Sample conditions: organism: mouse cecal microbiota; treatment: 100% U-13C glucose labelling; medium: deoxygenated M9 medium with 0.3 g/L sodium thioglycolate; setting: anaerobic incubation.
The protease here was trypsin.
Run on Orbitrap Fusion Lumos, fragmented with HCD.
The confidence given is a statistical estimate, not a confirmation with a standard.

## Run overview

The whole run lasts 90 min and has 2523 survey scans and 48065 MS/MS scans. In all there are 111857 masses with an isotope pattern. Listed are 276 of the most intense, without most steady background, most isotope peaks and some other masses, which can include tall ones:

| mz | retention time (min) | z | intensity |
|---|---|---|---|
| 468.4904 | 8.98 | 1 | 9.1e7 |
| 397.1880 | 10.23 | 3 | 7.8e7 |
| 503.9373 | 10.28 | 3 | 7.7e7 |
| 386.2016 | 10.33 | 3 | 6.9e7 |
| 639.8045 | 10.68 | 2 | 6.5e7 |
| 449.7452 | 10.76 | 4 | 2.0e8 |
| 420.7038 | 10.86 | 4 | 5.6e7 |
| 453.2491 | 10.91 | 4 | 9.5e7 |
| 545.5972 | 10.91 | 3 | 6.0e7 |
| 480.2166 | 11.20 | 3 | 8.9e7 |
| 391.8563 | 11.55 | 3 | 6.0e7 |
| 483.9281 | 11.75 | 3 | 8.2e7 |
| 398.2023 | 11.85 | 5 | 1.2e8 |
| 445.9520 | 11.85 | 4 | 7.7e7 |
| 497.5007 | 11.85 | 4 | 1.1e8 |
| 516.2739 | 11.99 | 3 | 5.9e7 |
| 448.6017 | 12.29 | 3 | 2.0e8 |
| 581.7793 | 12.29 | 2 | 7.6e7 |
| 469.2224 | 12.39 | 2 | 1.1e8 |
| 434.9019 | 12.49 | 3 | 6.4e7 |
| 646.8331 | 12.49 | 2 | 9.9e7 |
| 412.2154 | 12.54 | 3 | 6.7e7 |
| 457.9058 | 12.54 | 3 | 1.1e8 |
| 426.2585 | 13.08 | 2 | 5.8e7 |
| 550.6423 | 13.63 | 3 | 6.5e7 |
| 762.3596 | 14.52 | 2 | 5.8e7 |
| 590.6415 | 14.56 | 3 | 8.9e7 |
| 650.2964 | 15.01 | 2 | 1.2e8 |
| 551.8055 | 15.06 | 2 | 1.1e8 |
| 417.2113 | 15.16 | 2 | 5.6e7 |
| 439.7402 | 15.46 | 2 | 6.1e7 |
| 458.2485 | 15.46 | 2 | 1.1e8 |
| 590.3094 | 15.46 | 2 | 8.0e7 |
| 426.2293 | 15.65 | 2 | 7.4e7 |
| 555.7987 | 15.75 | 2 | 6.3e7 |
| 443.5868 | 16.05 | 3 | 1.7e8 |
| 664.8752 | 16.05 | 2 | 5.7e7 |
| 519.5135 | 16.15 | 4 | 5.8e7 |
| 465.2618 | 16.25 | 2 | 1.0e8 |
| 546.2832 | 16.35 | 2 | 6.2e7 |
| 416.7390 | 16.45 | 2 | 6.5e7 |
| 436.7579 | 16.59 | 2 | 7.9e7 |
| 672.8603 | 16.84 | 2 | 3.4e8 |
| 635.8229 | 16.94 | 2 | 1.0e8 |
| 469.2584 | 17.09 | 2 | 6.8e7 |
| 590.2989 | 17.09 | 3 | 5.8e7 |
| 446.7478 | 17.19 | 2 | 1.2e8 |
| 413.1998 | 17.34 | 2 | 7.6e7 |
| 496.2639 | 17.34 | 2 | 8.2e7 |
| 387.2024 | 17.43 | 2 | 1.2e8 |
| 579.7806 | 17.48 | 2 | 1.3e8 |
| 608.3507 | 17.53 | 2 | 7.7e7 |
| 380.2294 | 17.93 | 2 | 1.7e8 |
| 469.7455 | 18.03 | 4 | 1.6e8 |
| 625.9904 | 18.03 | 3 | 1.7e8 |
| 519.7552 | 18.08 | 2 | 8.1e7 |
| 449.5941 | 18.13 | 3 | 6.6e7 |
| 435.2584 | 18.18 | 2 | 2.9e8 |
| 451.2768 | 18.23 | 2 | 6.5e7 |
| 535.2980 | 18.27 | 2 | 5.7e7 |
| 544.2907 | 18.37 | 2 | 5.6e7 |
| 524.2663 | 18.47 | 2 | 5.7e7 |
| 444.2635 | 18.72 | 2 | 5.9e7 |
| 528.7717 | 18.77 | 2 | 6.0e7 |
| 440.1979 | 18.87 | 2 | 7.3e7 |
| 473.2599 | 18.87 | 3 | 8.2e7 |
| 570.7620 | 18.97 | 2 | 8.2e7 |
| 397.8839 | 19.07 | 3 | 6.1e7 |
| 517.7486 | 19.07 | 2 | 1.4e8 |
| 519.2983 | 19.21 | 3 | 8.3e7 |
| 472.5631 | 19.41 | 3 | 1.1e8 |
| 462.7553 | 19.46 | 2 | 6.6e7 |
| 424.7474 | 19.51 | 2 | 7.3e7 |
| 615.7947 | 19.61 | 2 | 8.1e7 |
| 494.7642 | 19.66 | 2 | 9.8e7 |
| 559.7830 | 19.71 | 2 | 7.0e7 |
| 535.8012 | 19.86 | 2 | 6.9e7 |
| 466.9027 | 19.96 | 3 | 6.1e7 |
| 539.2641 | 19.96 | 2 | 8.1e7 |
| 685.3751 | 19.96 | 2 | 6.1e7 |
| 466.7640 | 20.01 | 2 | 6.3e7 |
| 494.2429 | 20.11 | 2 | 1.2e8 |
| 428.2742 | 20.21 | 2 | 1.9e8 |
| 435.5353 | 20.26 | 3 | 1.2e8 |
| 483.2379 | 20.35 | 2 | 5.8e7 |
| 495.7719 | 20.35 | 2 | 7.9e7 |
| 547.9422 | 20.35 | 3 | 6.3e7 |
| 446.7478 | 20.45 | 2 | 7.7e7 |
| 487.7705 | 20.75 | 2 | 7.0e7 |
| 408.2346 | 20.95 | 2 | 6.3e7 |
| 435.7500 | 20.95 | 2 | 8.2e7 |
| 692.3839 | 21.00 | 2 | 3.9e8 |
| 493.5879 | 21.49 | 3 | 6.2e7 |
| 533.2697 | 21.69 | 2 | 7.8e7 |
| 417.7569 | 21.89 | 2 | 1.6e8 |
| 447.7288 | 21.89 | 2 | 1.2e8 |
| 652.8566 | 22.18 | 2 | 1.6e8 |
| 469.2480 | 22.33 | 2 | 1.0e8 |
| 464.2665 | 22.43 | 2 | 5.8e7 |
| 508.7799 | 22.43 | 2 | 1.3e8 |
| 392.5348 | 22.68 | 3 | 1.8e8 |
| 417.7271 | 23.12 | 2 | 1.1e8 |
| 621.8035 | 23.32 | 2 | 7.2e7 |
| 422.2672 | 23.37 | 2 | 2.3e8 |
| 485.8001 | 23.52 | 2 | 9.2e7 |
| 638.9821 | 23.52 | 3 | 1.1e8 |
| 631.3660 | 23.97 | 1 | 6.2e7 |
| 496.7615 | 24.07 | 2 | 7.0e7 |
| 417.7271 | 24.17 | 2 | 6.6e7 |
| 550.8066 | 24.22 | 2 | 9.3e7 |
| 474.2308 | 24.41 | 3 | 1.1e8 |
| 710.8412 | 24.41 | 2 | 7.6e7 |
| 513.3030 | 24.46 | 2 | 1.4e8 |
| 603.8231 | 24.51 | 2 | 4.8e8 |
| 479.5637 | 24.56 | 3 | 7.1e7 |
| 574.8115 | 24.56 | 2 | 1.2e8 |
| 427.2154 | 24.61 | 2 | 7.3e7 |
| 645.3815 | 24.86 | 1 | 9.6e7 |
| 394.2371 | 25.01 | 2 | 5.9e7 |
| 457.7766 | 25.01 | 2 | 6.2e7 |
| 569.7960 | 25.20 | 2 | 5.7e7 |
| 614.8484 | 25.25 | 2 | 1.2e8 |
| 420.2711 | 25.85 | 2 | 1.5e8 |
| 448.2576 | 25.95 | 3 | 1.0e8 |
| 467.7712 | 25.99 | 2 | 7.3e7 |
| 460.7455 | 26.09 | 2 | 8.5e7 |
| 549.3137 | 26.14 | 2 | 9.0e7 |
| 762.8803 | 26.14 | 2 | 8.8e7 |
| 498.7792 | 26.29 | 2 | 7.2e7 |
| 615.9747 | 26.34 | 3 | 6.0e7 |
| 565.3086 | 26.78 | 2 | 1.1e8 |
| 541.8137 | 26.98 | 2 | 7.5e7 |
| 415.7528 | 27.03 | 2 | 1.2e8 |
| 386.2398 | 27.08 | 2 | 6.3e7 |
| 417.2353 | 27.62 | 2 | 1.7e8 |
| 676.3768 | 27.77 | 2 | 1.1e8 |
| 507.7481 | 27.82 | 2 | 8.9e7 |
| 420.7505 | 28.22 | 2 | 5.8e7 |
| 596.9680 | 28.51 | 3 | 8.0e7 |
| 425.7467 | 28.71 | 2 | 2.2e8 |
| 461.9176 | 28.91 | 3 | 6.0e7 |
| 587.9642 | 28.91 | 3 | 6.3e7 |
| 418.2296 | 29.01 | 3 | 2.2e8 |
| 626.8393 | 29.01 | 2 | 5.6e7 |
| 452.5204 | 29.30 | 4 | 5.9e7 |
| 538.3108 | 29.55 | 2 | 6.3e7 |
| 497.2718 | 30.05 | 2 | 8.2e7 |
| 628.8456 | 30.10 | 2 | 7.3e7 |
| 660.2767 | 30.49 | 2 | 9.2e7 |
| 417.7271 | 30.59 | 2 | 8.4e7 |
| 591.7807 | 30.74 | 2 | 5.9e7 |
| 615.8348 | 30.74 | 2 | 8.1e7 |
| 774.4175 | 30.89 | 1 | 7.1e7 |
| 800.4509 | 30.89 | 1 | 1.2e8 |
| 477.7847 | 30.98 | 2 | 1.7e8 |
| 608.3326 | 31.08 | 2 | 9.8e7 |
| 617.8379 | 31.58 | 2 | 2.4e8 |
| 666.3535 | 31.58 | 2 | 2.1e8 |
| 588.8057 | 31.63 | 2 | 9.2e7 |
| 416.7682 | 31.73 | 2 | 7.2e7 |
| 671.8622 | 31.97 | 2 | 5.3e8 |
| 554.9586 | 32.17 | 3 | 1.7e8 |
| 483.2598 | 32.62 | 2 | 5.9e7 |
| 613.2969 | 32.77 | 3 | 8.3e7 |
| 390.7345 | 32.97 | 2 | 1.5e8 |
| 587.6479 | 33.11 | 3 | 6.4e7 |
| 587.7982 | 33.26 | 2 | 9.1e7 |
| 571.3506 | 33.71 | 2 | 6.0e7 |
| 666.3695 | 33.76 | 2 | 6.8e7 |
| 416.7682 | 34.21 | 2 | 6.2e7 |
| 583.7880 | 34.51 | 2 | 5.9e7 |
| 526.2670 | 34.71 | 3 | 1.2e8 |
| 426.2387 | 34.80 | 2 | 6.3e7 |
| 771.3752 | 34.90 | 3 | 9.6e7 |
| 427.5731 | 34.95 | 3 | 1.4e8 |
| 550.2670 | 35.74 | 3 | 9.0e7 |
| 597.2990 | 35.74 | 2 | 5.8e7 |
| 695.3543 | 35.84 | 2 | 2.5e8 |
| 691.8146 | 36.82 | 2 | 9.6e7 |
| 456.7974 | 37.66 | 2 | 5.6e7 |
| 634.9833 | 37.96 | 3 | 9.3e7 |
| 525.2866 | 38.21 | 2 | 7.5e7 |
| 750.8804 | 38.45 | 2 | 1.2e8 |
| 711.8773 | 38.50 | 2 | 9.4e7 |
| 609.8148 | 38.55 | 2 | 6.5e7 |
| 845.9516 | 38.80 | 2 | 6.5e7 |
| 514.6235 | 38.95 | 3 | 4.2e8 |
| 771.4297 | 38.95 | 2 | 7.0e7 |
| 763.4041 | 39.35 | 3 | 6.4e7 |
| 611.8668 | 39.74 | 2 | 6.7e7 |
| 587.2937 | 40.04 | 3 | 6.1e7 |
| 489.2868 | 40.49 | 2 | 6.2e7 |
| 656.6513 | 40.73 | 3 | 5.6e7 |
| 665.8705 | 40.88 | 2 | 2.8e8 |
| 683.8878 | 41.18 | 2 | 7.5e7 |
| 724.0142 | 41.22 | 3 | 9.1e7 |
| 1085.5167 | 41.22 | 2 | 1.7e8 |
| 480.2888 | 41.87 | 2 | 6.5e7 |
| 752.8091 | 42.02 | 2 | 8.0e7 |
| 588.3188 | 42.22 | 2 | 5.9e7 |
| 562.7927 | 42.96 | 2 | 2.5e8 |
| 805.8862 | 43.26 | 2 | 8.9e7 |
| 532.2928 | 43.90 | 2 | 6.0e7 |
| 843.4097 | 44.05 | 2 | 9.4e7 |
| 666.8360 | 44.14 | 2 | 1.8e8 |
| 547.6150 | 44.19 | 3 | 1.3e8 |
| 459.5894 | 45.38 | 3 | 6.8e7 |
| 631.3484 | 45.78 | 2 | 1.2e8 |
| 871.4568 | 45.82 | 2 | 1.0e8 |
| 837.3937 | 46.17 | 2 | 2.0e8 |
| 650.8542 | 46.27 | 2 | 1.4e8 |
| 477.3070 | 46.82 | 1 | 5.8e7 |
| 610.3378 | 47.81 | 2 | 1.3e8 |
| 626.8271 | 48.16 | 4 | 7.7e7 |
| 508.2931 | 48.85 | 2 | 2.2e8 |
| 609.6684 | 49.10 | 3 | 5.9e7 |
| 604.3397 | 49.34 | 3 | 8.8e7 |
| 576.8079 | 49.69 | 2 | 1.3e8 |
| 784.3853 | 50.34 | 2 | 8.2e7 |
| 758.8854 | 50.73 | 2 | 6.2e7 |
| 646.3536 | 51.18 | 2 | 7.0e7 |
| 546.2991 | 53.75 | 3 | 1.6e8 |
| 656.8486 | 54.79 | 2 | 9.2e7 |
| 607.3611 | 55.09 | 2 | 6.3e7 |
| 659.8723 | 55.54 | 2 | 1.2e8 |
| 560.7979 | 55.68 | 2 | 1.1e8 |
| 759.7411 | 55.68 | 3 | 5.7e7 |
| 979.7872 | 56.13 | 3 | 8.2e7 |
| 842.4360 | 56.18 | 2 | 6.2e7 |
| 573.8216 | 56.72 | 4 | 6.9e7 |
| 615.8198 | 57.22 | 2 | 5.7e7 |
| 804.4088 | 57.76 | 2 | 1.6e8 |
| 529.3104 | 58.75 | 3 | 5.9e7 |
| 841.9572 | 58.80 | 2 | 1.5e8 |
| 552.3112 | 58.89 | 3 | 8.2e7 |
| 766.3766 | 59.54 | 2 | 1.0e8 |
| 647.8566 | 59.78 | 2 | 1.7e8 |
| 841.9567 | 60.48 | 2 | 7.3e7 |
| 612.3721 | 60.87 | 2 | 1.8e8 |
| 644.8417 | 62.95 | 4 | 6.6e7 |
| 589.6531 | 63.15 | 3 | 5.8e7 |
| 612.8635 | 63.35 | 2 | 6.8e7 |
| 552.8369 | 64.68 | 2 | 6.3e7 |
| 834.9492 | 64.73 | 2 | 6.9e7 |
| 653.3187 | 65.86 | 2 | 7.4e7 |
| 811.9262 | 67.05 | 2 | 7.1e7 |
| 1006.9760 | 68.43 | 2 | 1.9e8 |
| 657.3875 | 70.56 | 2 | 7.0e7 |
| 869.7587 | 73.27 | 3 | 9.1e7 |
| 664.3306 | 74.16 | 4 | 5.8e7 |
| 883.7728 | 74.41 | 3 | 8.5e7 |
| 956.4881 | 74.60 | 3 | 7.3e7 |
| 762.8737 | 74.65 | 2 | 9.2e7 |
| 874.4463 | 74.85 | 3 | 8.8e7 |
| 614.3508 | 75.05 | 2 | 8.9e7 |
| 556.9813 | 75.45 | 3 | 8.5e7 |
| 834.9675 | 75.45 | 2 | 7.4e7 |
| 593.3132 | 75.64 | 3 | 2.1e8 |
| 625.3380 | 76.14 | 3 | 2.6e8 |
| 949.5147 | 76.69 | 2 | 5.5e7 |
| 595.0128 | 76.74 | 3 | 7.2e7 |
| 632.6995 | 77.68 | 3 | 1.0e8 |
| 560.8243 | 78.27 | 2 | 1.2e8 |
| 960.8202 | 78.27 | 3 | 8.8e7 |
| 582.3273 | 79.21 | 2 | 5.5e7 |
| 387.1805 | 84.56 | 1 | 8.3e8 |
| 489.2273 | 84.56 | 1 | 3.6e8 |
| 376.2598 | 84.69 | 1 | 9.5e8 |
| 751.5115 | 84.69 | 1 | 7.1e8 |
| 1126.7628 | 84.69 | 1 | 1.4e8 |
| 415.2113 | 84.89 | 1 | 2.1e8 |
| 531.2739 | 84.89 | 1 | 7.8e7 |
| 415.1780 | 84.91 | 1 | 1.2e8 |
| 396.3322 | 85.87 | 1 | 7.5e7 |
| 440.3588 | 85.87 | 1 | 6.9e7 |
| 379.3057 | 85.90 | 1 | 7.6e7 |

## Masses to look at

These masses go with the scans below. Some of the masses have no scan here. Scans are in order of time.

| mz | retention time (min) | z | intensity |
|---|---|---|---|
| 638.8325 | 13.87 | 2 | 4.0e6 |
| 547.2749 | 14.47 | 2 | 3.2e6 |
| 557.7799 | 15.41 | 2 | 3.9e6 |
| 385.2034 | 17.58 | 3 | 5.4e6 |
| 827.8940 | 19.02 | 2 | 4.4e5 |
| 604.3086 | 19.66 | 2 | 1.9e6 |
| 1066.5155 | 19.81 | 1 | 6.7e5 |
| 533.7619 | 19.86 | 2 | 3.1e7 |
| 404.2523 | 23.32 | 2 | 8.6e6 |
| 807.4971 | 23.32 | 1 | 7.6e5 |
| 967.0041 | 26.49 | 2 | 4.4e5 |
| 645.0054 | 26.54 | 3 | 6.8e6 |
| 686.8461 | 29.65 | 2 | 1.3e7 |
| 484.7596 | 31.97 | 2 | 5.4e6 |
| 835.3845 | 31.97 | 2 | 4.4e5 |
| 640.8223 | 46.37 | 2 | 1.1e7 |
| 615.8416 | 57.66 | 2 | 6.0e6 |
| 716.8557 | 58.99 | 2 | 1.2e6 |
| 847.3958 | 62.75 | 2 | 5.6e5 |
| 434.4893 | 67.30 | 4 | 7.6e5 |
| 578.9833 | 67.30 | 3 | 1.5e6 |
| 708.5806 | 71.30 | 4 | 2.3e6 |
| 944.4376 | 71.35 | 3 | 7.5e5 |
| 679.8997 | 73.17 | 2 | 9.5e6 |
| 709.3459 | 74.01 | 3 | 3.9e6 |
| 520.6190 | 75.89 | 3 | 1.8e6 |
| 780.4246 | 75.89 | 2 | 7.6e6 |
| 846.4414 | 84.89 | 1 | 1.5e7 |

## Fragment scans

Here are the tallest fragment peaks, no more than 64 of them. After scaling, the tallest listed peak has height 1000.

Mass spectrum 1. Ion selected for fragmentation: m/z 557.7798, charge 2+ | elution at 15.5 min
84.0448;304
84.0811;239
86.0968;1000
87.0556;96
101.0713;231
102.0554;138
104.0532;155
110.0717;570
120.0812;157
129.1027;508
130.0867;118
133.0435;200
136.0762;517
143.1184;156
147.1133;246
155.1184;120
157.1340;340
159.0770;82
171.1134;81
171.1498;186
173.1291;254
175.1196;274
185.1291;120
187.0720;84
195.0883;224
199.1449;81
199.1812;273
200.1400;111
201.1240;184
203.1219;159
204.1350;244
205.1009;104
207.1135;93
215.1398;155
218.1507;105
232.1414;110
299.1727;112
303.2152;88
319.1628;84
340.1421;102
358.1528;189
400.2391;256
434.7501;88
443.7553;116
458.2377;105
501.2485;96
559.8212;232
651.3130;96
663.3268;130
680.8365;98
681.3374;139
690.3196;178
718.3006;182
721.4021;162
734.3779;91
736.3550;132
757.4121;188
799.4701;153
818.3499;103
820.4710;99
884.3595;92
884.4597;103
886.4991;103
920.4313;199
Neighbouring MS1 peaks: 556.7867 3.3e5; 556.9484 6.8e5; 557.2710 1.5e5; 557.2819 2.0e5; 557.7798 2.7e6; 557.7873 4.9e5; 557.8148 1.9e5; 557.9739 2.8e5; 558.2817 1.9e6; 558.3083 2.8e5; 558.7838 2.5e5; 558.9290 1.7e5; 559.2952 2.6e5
Fragment ions:
147.11: y1
204.14: y2
319.16: y3
757.41: y7
195.09: b2
358.15: b3
129.10: y1-H2O
130.09: y1-NH3
340.14: b3-H2O
84.04: imm(E-H2O)
84.08: imm(K-NH3)
86.10: imm(L/I)
102.06: imm(E)
110.07: imm(H)
136.08: imm(Y)
Best match: HGYPVEIDGK
Assignment confidence: 0.99
Close rivals: none

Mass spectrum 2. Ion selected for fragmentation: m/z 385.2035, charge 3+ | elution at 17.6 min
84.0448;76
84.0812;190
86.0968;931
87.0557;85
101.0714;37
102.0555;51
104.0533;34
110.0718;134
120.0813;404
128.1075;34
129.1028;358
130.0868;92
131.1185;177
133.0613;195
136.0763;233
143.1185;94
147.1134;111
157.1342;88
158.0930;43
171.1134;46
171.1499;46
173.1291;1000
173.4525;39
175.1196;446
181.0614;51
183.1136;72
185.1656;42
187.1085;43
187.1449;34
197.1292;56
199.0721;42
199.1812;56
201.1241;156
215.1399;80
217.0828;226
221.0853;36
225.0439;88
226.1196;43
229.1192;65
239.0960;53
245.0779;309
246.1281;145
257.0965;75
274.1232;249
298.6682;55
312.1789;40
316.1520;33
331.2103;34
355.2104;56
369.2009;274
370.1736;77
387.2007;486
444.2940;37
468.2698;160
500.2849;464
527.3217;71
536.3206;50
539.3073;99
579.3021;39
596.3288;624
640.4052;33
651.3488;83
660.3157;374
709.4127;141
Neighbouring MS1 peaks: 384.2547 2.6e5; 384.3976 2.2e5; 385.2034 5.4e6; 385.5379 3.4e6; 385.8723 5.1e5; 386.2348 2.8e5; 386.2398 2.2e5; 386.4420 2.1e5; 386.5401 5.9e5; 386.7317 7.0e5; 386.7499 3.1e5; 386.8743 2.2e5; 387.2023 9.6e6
Fragment ions:
175.12: y1
312.18: y2
596.33: y5
298.67: y5^2
709.41: y6
355.21: y6^2
217.08: b2
158.09: y1-NH3
579.30: y5-NH3
199.07: b2-H2O
102.06: a1
316.15: internal SDI
84.04: imm(E-H2O)
86.10: imm(L/I)
87.06: imm(N)
110.07: imm(H)
Best match: ESDIIVNAHR
Assignment confidence: 0.65
Close rivals: none

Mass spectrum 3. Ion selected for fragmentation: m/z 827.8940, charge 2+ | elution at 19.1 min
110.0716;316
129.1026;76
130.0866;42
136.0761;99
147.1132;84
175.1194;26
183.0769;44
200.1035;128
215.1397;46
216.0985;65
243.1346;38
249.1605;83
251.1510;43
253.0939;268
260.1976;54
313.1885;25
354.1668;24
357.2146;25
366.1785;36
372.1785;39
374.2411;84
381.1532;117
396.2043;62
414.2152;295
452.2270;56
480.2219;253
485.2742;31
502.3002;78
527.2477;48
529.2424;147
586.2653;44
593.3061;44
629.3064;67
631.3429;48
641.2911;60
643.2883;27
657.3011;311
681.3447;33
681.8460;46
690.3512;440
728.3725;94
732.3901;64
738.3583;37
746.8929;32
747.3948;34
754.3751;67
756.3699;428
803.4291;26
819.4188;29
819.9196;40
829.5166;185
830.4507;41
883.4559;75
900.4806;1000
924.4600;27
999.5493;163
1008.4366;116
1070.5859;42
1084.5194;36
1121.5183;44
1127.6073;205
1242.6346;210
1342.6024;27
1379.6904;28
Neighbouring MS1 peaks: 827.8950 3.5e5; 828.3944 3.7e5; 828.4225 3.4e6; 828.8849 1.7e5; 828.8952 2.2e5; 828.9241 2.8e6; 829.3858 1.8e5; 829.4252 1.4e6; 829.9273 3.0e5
Fragment ions:
147.11: y1
1084.52: y9
1342.60: y11
200.10: b2
313.19: b3
129.10: y1-H2O
130.09: y1-NH3
183.08: b2-NH3
Best match: AQLEETTSEFDKEK
Assignment confidence: 0.90
Close rivals: none

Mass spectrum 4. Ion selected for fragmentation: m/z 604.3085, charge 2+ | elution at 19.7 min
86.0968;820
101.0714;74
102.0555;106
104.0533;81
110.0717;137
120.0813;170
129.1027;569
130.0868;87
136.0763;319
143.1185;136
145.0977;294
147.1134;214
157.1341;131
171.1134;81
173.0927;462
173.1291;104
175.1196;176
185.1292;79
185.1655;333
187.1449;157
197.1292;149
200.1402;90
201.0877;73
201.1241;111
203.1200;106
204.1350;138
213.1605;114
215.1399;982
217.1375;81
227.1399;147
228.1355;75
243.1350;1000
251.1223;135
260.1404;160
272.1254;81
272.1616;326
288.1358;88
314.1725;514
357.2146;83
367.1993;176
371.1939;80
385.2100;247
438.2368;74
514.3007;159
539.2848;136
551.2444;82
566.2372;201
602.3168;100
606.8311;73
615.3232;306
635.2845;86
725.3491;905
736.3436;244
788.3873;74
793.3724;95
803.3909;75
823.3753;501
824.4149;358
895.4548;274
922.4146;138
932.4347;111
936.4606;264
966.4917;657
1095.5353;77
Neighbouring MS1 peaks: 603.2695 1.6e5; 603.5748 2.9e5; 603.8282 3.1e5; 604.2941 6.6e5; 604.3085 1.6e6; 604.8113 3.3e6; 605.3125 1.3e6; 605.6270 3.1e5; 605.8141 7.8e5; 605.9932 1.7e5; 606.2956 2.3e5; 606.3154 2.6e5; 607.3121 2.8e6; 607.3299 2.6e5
Fragment ions:
175.12: y1
566.24: y5
736.34: y7
823.38: y8
936.46: y9
173.09: b2
272.16: b3
145.10: a2
228.14: internal GIG
357.21: internal VISG
86.10: imm(L/I)
Best match: TAVISGIGC[+57.0215]SSR
Assignment confidence: 0.99
Close rivals: none

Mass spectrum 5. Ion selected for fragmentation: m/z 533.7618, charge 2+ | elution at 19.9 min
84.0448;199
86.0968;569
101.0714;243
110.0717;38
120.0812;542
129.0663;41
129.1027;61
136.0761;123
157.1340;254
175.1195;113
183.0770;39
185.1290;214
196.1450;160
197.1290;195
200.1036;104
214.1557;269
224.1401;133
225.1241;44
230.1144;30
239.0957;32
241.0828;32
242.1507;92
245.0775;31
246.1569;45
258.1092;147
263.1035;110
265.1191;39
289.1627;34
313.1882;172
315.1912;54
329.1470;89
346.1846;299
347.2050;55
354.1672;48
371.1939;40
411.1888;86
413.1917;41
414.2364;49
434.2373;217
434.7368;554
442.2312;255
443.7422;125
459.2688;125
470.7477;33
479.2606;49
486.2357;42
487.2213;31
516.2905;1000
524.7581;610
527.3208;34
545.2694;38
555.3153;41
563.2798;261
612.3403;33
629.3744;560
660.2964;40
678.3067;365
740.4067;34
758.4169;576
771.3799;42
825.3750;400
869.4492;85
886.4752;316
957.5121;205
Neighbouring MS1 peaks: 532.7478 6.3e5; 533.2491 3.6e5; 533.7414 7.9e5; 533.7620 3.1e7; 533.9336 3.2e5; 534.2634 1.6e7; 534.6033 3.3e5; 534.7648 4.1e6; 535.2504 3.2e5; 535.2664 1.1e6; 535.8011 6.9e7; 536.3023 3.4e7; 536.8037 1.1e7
Fragment ions:
175.12: y1
246.16: y2
347.21: y3
434.24: y4
563.28: y5
678.31: y6
825.38: y7
413.19: y7^2
242.15: b2
545.27: y5-H2O
660.30: y6-H2O
224.14: b2-H2O
225.12: b2-NH3
486.24: b4-H2O
487.22: b4-NH3
101.07: a1
214.16: a2
524.76: precursor-H2O^2
84.04: imm(E-H2O)
86.10: imm(L/I)
120.08: imm(F)
Best match: QLFDESTAR
Assignment confidence: 0.99
Close rivals: none

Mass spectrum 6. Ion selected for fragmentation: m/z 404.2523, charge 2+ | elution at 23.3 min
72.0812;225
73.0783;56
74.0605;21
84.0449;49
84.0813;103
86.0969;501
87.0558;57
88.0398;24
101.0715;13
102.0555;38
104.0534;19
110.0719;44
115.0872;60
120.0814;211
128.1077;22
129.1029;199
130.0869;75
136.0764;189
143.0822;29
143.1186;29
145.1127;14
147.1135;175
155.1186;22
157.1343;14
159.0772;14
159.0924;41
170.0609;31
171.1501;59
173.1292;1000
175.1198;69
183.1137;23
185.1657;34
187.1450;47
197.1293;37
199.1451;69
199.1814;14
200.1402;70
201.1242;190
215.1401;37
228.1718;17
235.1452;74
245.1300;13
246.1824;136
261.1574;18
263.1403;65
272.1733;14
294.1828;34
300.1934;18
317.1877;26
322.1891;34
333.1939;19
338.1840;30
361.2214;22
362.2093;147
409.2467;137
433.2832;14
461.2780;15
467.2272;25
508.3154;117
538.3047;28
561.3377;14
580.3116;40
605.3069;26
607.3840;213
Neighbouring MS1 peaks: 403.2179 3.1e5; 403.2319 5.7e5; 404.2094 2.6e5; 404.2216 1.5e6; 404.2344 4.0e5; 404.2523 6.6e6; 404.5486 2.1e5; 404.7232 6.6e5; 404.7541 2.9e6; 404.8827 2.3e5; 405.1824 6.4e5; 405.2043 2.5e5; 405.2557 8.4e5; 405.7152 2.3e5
Fragment ions:
147.11: y1
246.18: y2
409.25: y3
508.32: y4
607.38: y5
201.12: b2
300.19: b3
129.10: y1-H2O
130.09: y1-NH3
228.17: y2-H2O
183.11: b2-H2O
173.13: a2
171.15: internal VV-CO
199.15: internal VV
235.15: internal VY-CO
263.14: internal VY
362.21: internal VVY
461.28: internal VVYV
72.08: imm(V)
84.08: imm(K-NH3)
86.10: imm(L/I)
136.08: imm(Y)
Best match: SLVVYVK
Assignment confidence: 0.98
Close rivals: none

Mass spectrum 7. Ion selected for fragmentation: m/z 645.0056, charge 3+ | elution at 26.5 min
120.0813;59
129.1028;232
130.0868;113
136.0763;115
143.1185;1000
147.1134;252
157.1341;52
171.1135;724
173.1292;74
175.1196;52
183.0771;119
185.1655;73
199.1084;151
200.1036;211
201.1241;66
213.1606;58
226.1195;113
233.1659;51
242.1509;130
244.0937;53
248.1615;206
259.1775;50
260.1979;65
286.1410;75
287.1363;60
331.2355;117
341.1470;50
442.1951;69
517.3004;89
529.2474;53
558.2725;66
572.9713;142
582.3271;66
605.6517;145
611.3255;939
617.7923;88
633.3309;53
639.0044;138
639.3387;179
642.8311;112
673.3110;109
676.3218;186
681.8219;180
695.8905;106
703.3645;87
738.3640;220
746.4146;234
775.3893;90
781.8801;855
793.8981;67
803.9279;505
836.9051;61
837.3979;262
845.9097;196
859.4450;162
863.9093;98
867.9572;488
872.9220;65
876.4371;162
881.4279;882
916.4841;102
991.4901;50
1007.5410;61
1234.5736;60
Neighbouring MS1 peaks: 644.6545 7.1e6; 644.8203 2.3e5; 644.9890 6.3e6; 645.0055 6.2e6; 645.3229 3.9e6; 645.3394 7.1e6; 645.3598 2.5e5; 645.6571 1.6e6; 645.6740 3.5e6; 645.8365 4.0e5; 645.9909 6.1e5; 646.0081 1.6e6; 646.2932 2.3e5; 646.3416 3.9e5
Fragment ions:
147.11: y1
248.16: y2
1007.54: y9
582.33: y10^2
695.89: y12^2
746.41: y13^2
803.93: y14^2
867.96: y15^2
916.48: y16^2
611.33: y16^3
199.11: b2
442.20: b4
793.90: b14^2
129.10: y1-H2O
130.09: y1-NH3
859.45: y15-NH3^2
171.11: a2
639.00: precursor-H2O^3
639.34: precursor-NH3^3
341.15: internal PQD
136.08: imm(Y)
Best match: TPQDTVQRPETIYGVTK
Assignment confidence: 0.99
Close rivals: none

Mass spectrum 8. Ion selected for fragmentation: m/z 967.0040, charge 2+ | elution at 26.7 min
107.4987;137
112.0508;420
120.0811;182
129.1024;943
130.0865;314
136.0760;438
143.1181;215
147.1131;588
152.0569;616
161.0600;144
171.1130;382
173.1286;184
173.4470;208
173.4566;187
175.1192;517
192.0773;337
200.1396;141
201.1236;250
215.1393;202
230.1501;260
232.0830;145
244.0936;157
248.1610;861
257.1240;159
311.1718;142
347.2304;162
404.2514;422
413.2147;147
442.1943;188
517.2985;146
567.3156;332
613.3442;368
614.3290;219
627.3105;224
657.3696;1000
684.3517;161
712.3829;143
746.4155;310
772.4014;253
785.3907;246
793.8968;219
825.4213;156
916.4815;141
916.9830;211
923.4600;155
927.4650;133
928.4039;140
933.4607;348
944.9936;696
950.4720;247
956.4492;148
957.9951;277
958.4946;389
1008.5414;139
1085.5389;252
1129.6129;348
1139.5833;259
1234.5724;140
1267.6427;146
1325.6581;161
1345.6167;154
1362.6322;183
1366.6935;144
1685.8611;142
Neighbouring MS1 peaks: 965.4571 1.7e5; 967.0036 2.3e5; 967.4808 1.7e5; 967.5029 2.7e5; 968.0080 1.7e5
Same neutral mass as scan 7, at another charge and at about the same time. Recurring here: scan 7's b4, b14^2, y1, y2, y13^2 and y16^2.
Fragment ions:
147.11: y1
248.16: y2
347.23: y3
404.25: y4
567.32: y5
746.42: y13^2
916.48: y16^2
442.19: b4
627.31: b11^2
1366.69: b12
793.90: b14^2
1685.86: b15
129.10: y1-H2O
130.09: y1-NH3
230.15: y2-H2O
171.11: a2
958.00: precursor-H2O^2
958.49: precursor-NH3^2
136.08: imm(Y)
916.98: y16^2 13C
Best match: TPQDTVQRPETIYGVTK
Assignment confidence: 0.99
Close rivals: none

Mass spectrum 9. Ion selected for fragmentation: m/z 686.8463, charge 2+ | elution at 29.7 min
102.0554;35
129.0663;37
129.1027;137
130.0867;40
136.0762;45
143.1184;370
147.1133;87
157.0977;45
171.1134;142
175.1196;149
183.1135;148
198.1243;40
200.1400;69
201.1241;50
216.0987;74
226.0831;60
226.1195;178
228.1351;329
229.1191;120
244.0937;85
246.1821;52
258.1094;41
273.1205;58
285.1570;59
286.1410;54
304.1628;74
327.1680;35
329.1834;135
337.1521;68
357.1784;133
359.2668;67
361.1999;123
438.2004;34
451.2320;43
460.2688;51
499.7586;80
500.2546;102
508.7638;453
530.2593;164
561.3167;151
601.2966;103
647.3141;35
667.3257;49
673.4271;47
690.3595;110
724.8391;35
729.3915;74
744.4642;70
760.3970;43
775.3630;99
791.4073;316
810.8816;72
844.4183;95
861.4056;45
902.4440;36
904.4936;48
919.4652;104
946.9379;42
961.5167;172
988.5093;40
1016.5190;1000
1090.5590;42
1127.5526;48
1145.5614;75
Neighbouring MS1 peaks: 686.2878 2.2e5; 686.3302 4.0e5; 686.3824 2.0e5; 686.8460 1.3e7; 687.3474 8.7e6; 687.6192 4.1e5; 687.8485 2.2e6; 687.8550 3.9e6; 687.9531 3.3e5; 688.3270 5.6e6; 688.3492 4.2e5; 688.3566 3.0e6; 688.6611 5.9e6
Fragment ions:
175.12: y1
361.20: y2
460.27: y3
561.32: y4
690.36: y5
791.41: y6
919.47: y7
1016.52: y8
508.76: y8^2
1145.56: y9
129.07: b2
228.14: b3
357.18: b4
902.44: y7-NH3
451.23: y7-H2O^2
499.76: y8-H2O^2
500.25: y8-NH3^2
1127.55: y9-H2O
200.14: a3
329.18: a4
129.10: internal GV-CO
157.10: internal GV
183.11: internal TV-H2O
198.12: internal PQ-CO
201.12: internal TV
226.12: internal PQ
229.12: internal VE
286.14: internal GVE
327.17: internal PQT
102.06: imm(E)
Best match: AGVEPQTETVWR
Assignment confidence: 0.99
Close rivals: none

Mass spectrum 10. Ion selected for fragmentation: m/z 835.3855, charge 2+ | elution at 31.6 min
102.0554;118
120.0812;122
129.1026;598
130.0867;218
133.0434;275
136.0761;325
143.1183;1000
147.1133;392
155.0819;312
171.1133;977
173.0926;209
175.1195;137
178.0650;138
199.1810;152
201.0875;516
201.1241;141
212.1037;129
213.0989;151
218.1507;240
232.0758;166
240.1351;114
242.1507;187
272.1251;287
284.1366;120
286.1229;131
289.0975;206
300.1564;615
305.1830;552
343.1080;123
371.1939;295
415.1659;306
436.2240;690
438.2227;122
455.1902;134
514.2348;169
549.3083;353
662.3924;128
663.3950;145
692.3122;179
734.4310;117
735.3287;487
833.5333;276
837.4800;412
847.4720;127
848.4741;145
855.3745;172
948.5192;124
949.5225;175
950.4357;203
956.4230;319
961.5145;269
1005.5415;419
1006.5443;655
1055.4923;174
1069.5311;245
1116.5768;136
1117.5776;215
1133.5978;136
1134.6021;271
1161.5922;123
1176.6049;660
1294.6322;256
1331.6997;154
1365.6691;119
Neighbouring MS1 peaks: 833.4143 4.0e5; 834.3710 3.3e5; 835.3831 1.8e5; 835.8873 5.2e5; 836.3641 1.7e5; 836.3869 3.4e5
Fragment ions: none made
Best match: no confident match

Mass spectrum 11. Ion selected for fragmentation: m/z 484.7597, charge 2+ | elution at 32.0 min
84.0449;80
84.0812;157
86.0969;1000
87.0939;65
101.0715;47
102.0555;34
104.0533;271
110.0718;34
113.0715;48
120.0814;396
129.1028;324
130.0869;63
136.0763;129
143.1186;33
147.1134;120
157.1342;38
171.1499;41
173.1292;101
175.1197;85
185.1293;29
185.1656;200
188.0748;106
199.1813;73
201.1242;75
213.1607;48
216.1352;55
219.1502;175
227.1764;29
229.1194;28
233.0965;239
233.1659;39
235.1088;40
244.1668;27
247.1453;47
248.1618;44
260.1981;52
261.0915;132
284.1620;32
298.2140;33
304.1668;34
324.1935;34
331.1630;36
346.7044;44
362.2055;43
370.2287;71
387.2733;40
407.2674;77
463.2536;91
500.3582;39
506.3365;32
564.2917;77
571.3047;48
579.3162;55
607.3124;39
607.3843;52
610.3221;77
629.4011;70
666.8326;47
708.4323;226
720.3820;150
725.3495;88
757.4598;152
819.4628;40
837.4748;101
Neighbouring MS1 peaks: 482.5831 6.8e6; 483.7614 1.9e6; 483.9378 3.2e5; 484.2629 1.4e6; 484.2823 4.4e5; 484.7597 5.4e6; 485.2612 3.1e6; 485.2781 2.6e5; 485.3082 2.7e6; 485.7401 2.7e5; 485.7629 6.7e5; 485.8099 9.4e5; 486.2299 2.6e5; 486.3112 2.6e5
Fragment ions:
147.11: y1
260.20: y2
407.27: y3
506.34: y4
607.38: y5
708.43: y6
837.47: y7
261.09: b2
129.10: y1-H2O
130.09: y1-NH3
819.46: y7-H2O
233.10: a2
173.13: internal TV-CO
201.12: internal TV
219.15: internal VF-CO
247.15: internal VF
84.04: imm(E-H2O)
84.08: imm(K-NH3)
86.10: imm(L/I)
102.06: imm(E)
104.05: imm(M)
120.08: imm(F)
Best match: METTVFLK
Assignment confidence: 0.99
Close rivals: none

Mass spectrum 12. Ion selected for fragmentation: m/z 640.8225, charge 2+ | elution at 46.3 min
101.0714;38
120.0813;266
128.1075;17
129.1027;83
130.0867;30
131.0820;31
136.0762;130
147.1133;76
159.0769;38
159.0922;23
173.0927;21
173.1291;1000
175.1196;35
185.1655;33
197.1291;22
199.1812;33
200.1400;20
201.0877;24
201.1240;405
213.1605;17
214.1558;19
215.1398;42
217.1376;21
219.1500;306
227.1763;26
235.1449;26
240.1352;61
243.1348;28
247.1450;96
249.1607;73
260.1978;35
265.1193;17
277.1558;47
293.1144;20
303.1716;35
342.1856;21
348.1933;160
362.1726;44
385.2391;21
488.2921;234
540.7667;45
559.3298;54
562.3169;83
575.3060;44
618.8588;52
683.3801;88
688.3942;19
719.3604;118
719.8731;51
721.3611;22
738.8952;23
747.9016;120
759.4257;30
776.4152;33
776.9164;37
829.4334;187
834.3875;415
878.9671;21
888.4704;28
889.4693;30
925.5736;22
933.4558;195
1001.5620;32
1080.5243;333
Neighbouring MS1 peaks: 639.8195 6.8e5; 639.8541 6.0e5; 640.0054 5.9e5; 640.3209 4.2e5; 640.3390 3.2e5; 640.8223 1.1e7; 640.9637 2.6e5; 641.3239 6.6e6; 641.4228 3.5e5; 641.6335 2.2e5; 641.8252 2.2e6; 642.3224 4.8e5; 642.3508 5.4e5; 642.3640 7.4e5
Fragment ions:
147.11: y1
260.20: y2
488.29: y4
559.33: y5
719.36: y6
834.39: y7
933.46: y8
1080.52: y9
540.77: y9^2
201.12: b2
348.19: b3
129.10: y1-H2O
130.09: y1-NH3
173.13: a2
219.15: internal VF-CO
247.15: internal VF
342.19: internal PML
362.17: internal FVD
120.08: imm(F)
Best match: TVFVDC[+57.0215]APMLK
Assignment confidence: 0.99
Close rivals: none

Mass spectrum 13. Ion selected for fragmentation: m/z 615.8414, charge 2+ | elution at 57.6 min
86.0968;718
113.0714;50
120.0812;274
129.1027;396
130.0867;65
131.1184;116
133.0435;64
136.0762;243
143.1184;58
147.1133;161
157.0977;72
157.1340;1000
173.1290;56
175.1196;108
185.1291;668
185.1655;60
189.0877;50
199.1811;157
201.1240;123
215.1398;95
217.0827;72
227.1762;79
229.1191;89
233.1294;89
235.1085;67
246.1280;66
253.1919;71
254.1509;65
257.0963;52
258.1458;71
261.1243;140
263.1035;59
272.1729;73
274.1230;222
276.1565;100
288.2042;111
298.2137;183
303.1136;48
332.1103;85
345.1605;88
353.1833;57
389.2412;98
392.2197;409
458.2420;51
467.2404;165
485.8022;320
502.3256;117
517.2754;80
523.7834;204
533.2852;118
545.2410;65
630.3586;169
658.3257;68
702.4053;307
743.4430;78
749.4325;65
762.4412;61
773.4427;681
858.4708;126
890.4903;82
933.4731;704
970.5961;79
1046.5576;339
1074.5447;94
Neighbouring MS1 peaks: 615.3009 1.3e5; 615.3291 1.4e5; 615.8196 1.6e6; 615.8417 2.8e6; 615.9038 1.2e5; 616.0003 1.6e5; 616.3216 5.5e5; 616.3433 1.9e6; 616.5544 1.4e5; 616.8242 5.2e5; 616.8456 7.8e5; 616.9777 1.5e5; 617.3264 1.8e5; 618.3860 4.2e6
Fragment ions:
147.11: y1
276.16: y2
389.24: y3
502.33: y4
702.41: y6
773.44: y7
933.47: y8
467.24: y8^2
1046.56: y9
523.78: y9^2
185.13: b2
298.21: b3
458.24: b4
129.10: y1-H2O
130.09: y1-NH3
258.15: y2-H2O
157.13: a2
199.18: internal LL-CO
227.18: internal LL
246.13: internal LC[+57.0215]-CO
274.12: internal LC[+57.0215]
303.11: internal C[+57.0215]AA
345.16: internal LC[+57.0215]A
86.10: imm(L/I)
133.04: imm(C(cam))
Best match: ALLC[+57.0215]AAELLEK
Assignment confidence: 0.99
Close rivals: none
Probably co-isolated: GVSEDILNDLR/2 at m/z 615.82, with b2 157.10, y1 175.12, y2 288.20, y4 517.28, y5 630.36, y6 743.44, y7 858.47, y9 1074.54

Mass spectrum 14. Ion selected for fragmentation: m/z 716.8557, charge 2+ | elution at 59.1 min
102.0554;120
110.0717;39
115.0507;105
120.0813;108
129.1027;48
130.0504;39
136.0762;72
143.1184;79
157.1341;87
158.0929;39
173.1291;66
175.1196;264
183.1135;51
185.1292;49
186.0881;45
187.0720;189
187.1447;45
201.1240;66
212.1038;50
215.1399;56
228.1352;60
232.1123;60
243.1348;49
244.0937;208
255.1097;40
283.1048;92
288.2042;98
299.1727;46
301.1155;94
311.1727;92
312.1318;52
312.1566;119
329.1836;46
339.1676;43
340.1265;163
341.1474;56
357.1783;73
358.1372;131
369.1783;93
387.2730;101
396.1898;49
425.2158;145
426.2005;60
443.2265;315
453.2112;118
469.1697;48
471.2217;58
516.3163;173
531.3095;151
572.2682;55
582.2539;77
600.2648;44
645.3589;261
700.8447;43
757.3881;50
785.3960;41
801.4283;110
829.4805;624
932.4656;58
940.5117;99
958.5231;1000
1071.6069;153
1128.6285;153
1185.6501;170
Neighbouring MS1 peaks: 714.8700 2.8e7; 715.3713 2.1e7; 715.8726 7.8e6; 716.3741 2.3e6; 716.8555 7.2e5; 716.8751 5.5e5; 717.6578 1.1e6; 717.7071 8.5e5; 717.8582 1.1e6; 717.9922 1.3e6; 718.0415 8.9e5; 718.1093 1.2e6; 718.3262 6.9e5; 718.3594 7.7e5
Fragment ions: none made
Best match: no peptide assigned

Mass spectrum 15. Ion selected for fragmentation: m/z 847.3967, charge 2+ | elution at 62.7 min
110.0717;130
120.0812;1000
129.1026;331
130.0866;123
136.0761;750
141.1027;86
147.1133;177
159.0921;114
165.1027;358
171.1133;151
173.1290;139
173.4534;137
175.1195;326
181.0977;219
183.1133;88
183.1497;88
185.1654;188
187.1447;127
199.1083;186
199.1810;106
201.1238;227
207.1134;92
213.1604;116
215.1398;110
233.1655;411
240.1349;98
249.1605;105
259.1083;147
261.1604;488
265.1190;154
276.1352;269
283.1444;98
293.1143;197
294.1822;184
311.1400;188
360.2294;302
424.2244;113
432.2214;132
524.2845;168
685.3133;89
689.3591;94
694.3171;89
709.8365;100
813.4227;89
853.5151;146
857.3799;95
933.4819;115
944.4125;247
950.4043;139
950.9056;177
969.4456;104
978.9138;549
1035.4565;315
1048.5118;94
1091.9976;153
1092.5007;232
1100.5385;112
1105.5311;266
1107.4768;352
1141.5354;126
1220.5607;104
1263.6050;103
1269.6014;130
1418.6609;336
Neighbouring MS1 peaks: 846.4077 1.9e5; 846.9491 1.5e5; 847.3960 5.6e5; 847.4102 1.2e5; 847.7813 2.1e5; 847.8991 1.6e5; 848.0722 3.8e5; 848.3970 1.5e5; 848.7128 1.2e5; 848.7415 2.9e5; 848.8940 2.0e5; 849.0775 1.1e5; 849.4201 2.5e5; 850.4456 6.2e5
Fragment ions:
175.12: y1
432.22: y3
694.32: y5
857.38: y6
944.41: y7
1107.48: y8
1220.56: y9
1418.66: y11
709.84: y11^2
276.14: b2
259.11: b2-NH3
120.08: imm(F)
136.08: imm(Y)
Best match: FQPTIYSYFDQER
Assignment confidence: 0.99
Close rivals: none

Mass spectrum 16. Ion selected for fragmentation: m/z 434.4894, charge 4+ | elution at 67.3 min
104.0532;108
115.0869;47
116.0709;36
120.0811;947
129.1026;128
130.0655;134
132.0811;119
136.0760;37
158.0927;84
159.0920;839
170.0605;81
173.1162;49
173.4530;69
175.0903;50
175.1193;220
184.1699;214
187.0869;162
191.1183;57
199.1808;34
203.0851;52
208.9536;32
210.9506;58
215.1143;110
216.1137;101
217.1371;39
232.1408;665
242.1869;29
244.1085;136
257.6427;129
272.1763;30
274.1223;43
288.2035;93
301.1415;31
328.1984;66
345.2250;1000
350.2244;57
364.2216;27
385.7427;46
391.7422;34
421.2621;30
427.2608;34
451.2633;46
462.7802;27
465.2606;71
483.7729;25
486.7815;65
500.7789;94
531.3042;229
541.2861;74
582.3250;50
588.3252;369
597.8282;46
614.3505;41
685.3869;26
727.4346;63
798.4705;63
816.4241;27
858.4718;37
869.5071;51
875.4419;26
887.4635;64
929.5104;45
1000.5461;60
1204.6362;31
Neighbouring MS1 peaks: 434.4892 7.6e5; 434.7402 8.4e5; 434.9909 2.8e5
Fragment ions:
175.12: y1
232.14: y2
345.23: y3
173.12: y3^2
531.30: y4
588.33: y5
541.29: y14^3
242.19: b2
614.35: b5
727.43: b6
364.22: b6^2
858.47: b7
929.51: b8
465.26: b8^2
1000.55: b9
500.78: b9^2
1204.64: b11
158.09: y1-NH3
215.11: y2-NH3
328.20: y3-NH3
257.64: y4-NH3^2
175.09: internal MA-CO
203.09: internal MA
216.11: internal GW-CO
244.11: internal GW
274.12: internal MAA
104.05: imm(M)
120.08: imm(F)
159.09: imm(W)
Best match: LKKDEIMAAFGWLGR
Assignment confidence: 0.99
Close rivals: none

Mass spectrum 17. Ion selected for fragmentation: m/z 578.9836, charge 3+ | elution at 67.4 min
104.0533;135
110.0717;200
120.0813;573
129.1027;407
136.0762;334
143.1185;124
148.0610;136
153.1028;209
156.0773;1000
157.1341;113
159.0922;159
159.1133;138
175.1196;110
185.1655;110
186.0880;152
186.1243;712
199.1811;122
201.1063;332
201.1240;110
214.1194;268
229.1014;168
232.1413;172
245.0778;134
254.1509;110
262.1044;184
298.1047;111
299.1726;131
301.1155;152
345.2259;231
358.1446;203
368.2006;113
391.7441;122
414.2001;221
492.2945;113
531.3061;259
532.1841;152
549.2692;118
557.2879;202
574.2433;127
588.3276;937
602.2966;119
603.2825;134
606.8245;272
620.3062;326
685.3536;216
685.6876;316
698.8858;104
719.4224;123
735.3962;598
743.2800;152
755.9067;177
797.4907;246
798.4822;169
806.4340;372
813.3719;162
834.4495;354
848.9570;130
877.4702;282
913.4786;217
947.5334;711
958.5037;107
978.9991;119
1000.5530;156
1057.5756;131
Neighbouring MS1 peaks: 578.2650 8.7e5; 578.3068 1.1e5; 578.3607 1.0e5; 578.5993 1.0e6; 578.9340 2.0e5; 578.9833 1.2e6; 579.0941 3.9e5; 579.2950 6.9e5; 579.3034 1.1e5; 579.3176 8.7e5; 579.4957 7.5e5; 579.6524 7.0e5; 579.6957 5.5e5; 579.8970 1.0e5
Same neutral mass as scan 16, at another charge and at about the same time. Shared peaks include scan 16's b9, y1, y2, y3, y4 and y5.
Fragment ions:
175.12: y1
232.14: y2
345.23: y3
531.31: y4
588.33: y5
735.40: y6
368.20: y6^2
806.43: y7
877.47: y8
1000.55: b9
104.05: imm(M)
120.08: imm(F)
159.09: imm(W)
Best match: LKKDEIMAAFGWLGR
Assignment confidence: 0.99
Close rivals: none

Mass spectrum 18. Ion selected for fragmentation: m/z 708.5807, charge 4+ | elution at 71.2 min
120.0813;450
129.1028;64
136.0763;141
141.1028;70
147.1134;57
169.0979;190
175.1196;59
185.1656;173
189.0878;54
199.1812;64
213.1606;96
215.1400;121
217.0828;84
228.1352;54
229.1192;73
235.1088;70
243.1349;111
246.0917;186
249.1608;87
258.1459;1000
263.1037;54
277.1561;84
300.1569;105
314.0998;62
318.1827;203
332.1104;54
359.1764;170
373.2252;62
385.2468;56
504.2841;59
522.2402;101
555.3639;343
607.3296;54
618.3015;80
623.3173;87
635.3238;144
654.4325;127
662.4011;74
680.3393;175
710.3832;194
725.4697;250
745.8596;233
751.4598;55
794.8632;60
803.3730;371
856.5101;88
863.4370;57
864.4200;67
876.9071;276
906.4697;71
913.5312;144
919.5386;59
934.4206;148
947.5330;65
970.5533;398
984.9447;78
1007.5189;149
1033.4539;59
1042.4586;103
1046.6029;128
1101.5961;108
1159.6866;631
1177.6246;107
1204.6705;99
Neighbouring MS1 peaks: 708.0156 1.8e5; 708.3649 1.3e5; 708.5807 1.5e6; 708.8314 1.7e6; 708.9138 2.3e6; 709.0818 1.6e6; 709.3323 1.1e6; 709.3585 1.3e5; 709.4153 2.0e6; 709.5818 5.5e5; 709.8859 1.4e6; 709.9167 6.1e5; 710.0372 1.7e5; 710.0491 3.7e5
Fragment ions:
147.11: y1
751.46: y6
623.32: y10^2
680.34: y11^2
745.86: y12^2
803.37: y13^2
876.91: y14^2
934.42: y15^2
984.94: y16^2
1042.46: y17^2
246.09: b2
359.18: b3
522.24: b4
635.32: b5
863.44: b7
129.10: y1-H2O
794.86: y13-NH3^2
1033.45: y17-H2O^2
618.30: b5-NH3
607.33: a5
314.10: internal DTD-H2O
332.11: internal DTD
504.28: internal NLYL
120.08: imm(F)
136.08: imm(Y)
Best match: MNLYLLDTDFDMNSEYDRPITHK
Assignment confidence: 0.99
Close rivals: none

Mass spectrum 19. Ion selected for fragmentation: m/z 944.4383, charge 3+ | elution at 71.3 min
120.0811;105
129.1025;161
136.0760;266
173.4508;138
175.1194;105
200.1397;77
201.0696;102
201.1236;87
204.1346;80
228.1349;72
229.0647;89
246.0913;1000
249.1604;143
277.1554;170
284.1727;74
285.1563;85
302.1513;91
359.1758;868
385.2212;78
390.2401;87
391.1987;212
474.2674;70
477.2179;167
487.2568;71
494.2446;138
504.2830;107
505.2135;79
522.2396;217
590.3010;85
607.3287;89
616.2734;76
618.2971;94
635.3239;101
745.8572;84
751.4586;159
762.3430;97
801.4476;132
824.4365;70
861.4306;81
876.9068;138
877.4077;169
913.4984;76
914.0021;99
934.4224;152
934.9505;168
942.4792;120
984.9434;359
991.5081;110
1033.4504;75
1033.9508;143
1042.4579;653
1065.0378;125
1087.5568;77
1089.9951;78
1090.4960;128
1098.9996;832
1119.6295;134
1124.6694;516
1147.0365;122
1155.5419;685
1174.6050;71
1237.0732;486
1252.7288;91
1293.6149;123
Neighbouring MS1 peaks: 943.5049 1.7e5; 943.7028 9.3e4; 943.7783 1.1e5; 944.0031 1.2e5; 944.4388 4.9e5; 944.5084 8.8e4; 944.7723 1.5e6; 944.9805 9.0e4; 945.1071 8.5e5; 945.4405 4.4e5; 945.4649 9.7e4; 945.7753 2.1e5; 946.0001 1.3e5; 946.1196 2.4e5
The same neutral mass as scan 18, in a different charge state and at about the same time. Recurring here: scan 18's b4, b5, y6, y12^2, y14^2, y15^2, y16^2 and y17^2.
Fragment ions:
284.17: y2
385.22: y3
751.46: y6
745.86: y12^2
876.91: y14^2
934.42: y15^2
984.94: y16^2
1042.46: y17^2
1099.00: y18^2
1155.54: y19^2
1237.07: y20^2
1293.61: y21^2
246.09: b2
359.18: b3
522.24: b4
635.32: b5
129.10: y1-H2O
1033.45: y17-H2O^2
1033.95: y17-NH3^2
1090.00: y18-H2O^2
1090.50: y18-NH3^2
1147.04: y19-NH3^2
229.06: b2-NH3
505.21: b4-NH3
618.30: b5-NH3
494.24: a4
607.33: a5
200.14: internal NL-CO
228.13: internal NL
249.16: internal LY-CO
277.16: internal LY
390.24: internal LYL
391.20: internal NLY
504.28: internal NLYL
120.08: imm(F)
136.08: imm(Y)
877.41: y14^2 13C
Best match: MNLYLLDTDFDMNSEYDRPITHK
Assignment confidence: 0.99
Close rivals: none

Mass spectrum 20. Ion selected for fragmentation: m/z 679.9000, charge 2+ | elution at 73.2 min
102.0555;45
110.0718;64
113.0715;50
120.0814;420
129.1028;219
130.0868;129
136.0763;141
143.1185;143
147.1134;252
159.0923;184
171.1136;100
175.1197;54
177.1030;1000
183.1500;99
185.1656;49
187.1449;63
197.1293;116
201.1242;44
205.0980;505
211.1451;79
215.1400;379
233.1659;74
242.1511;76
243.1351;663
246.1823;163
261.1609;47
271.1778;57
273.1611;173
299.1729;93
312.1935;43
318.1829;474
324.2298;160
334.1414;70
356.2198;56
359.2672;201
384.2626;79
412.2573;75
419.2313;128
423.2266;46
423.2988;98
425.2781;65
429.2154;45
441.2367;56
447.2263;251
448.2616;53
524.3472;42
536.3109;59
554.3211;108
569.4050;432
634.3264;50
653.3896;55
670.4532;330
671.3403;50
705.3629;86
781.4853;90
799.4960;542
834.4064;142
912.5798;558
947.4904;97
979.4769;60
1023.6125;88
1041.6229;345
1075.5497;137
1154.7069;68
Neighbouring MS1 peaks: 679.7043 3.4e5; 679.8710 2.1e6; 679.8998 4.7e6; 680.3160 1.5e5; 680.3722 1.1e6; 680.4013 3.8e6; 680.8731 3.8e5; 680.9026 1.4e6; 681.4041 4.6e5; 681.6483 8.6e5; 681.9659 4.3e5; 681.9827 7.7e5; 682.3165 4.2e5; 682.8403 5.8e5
Fragment ions:
147.11: y1
246.18: y2
359.27: y3
569.41: y5
670.45: y6
799.50: y7
912.58: y8
1041.62: y9
1154.71: y10
205.10: b2
318.18: b3
447.23: b4
129.10: y1-H2O
130.09: y1-NH3
781.49: y7-H2O
1023.61: y9-H2O
429.22: b4-H2O
671.34: b6-H2O
177.10: a2
419.23: a4
183.15: internal PI-CO
211.15: internal PI
215.14: internal LE-CO
233.17: internal FL-CO
243.14: internal LE
261.16: internal FL
312.19: internal TPI
324.23: internal PIL
356.22: internal LEI
423.30: internal PILV
425.28: internal TPIL
441.24: internal IETP
102.06: imm(E)
120.08: imm(F)
Best match: GFLEIETPILVK
Assignment confidence: 0.99
Close rivals: none

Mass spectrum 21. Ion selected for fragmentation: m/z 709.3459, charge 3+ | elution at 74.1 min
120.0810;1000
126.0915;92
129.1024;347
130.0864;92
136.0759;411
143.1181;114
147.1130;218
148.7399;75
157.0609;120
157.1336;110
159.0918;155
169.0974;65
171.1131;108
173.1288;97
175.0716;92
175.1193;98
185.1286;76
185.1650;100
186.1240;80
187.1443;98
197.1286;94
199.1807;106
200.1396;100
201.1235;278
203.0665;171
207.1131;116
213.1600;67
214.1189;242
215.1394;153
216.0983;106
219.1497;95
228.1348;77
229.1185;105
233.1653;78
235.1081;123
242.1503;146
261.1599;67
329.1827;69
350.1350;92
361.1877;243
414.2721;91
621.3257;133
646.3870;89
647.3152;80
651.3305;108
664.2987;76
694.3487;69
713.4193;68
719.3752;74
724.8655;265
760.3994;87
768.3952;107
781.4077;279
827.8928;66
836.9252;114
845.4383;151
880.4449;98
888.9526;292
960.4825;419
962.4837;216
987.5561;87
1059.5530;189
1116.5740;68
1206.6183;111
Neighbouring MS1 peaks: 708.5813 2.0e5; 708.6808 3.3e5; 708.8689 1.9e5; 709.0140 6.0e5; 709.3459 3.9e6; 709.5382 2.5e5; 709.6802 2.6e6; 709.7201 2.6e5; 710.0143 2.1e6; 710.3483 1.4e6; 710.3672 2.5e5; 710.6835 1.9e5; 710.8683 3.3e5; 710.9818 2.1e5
Fragment ions:
147.11: y1
621.33: y5
768.40: y6
1059.55: y8
1116.57: y9
651.33: y11^2
724.87: y12^2
781.41: y13^2
845.44: y14^2
888.95: y15^2
962.48: y16^2
203.07: b2
350.14: b3
129.10: y1-H2O
130.09: y1-NH3
836.93: y14-NH3^2
880.44: y15-NH3^2
175.07: a2
207.11: internal FS-CO
216.10: internal SQ
233.17: internal LF-CO
235.11: internal FS
242.15: internal QL
261.16: internal LF
329.18: internal SQL
120.08: imm(F)
136.08: imm(Y)
Best match: SDFSQLFANGYKFPETFK
Assignment confidence: 0.99
Close rivals: none

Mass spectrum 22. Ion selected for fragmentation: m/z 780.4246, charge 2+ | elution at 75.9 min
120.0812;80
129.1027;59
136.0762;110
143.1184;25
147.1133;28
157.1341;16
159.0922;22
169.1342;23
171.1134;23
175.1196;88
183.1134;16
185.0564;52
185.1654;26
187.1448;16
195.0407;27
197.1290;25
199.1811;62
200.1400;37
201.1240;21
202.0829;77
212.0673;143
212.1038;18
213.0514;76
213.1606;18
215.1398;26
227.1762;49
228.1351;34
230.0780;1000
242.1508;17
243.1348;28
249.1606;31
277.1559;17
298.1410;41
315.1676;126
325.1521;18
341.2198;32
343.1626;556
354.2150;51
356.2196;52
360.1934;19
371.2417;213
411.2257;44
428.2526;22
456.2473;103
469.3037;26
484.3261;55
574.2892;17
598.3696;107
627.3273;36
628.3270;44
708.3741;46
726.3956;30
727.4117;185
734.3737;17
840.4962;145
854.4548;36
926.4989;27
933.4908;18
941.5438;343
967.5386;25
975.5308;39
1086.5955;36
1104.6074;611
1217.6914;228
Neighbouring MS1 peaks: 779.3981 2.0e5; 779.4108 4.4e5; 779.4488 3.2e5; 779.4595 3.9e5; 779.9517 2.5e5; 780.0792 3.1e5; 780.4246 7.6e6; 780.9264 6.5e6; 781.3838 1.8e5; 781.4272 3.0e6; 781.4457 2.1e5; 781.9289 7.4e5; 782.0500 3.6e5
Fragment ions:
175.12: y1
371.24: y3
484.33: y4
598.37: y5
727.41: y6
840.50: y7
941.54: y8
1104.61: y9
1217.69: y10
230.08: b2
343.16: b3
456.25: b4
354.22: y3-NH3
1086.60: y9-H2O
212.07: b2-H2O
213.05: b2-NH3
325.15: b3-H2O
202.08: a2
315.17: a3
428.25: a4
169.13: internal PV-CO
187.14: internal TL-CO
197.13: internal PV
199.18: internal II-CO
200.14: internal NI-CO
215.14: internal TL
227.18: internal II
228.14: internal NI
243.13: internal LE
249.16: internal IY-CO
277.16: internal IY
341.22: internal NII
136.08: imm(Y)
Best match: DNIIYTLENLPVR
Assignment confidence: 0.99
Close rivals: none

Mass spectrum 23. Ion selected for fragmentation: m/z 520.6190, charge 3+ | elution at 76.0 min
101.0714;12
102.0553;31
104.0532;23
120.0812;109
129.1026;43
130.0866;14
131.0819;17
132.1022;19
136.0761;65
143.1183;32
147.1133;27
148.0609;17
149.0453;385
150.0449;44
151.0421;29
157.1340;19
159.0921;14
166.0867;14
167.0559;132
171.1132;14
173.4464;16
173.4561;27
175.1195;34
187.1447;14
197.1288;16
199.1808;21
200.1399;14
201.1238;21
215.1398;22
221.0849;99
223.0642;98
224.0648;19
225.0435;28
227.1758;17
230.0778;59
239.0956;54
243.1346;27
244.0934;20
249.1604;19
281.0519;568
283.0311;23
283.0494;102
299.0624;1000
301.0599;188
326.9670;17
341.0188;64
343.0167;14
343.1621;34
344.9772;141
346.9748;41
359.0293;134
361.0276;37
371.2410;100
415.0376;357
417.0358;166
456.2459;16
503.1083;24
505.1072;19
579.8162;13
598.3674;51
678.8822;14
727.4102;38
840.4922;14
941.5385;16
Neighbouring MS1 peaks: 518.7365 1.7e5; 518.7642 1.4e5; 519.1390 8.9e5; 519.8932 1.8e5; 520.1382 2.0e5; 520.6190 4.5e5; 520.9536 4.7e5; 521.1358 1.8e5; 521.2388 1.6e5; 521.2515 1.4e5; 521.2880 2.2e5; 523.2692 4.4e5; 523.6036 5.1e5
The same neutral mass as scan 22, at another charge and at about the same time. The peaks in common include scan 22's b3, b4, y1, y3, y5, y6, y7 and y8.
Fragment ions:
175.12: y1
371.24: y3
598.37: y5
727.41: y6
840.49: y7
941.54: y8
230.08: b2
343.16: b3
456.25: b4
102.06: imm(E)
136.08: imm(Y)
Best match: DNIIYTLENLPVR
Assignment confidence: 0.90
Close rivals: none

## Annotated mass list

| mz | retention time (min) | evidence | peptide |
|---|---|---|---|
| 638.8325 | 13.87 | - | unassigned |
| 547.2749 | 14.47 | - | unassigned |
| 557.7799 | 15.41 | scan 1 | HGYPVEIDGK |
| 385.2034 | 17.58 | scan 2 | ESDIIVNAHR (uncertain) |
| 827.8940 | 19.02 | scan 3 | AQLEETTSEFDKEK |
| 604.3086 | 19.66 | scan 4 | TAVISGIGC[+57.0215]SSR |
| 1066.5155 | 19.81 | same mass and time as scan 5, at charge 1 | QLFDESTAR |
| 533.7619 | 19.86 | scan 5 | QLFDESTAR |
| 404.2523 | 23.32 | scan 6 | SLVVYVK |
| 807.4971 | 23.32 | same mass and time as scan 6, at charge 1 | SLVVYVK |
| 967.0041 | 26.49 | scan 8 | TPQDTVQRPETIYGVTK |
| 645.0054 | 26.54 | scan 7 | TPQDTVQRPETIYGVTK |
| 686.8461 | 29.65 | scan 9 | AGVEPQTETVWR |
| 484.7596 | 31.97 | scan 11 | METTVFLK |
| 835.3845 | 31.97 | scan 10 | unassigned |
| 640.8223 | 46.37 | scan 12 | TVFVDC[+57.0215]APMLK |
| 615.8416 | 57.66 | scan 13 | ALLC[+57.0215]AAELLEK |
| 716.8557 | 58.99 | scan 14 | unassigned |
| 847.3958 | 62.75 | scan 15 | FQPTIYSYFDQER |
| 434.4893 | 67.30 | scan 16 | LKKDEIMAAFGWLGR |
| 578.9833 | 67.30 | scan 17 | LKKDEIMAAFGWLGR |
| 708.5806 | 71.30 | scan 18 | MNLYLLDTDFDMNSEYDRPITHK |
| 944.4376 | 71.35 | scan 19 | MNLYLLDTDFDMNSEYDRPITHK |
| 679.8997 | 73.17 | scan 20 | GFLEIETPILVK |
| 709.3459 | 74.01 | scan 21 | SDFSQLFANGYKFPETFK |
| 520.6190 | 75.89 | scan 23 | DNIIYTLENLPVR |
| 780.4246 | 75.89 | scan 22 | DNIIYTLENLPVR |
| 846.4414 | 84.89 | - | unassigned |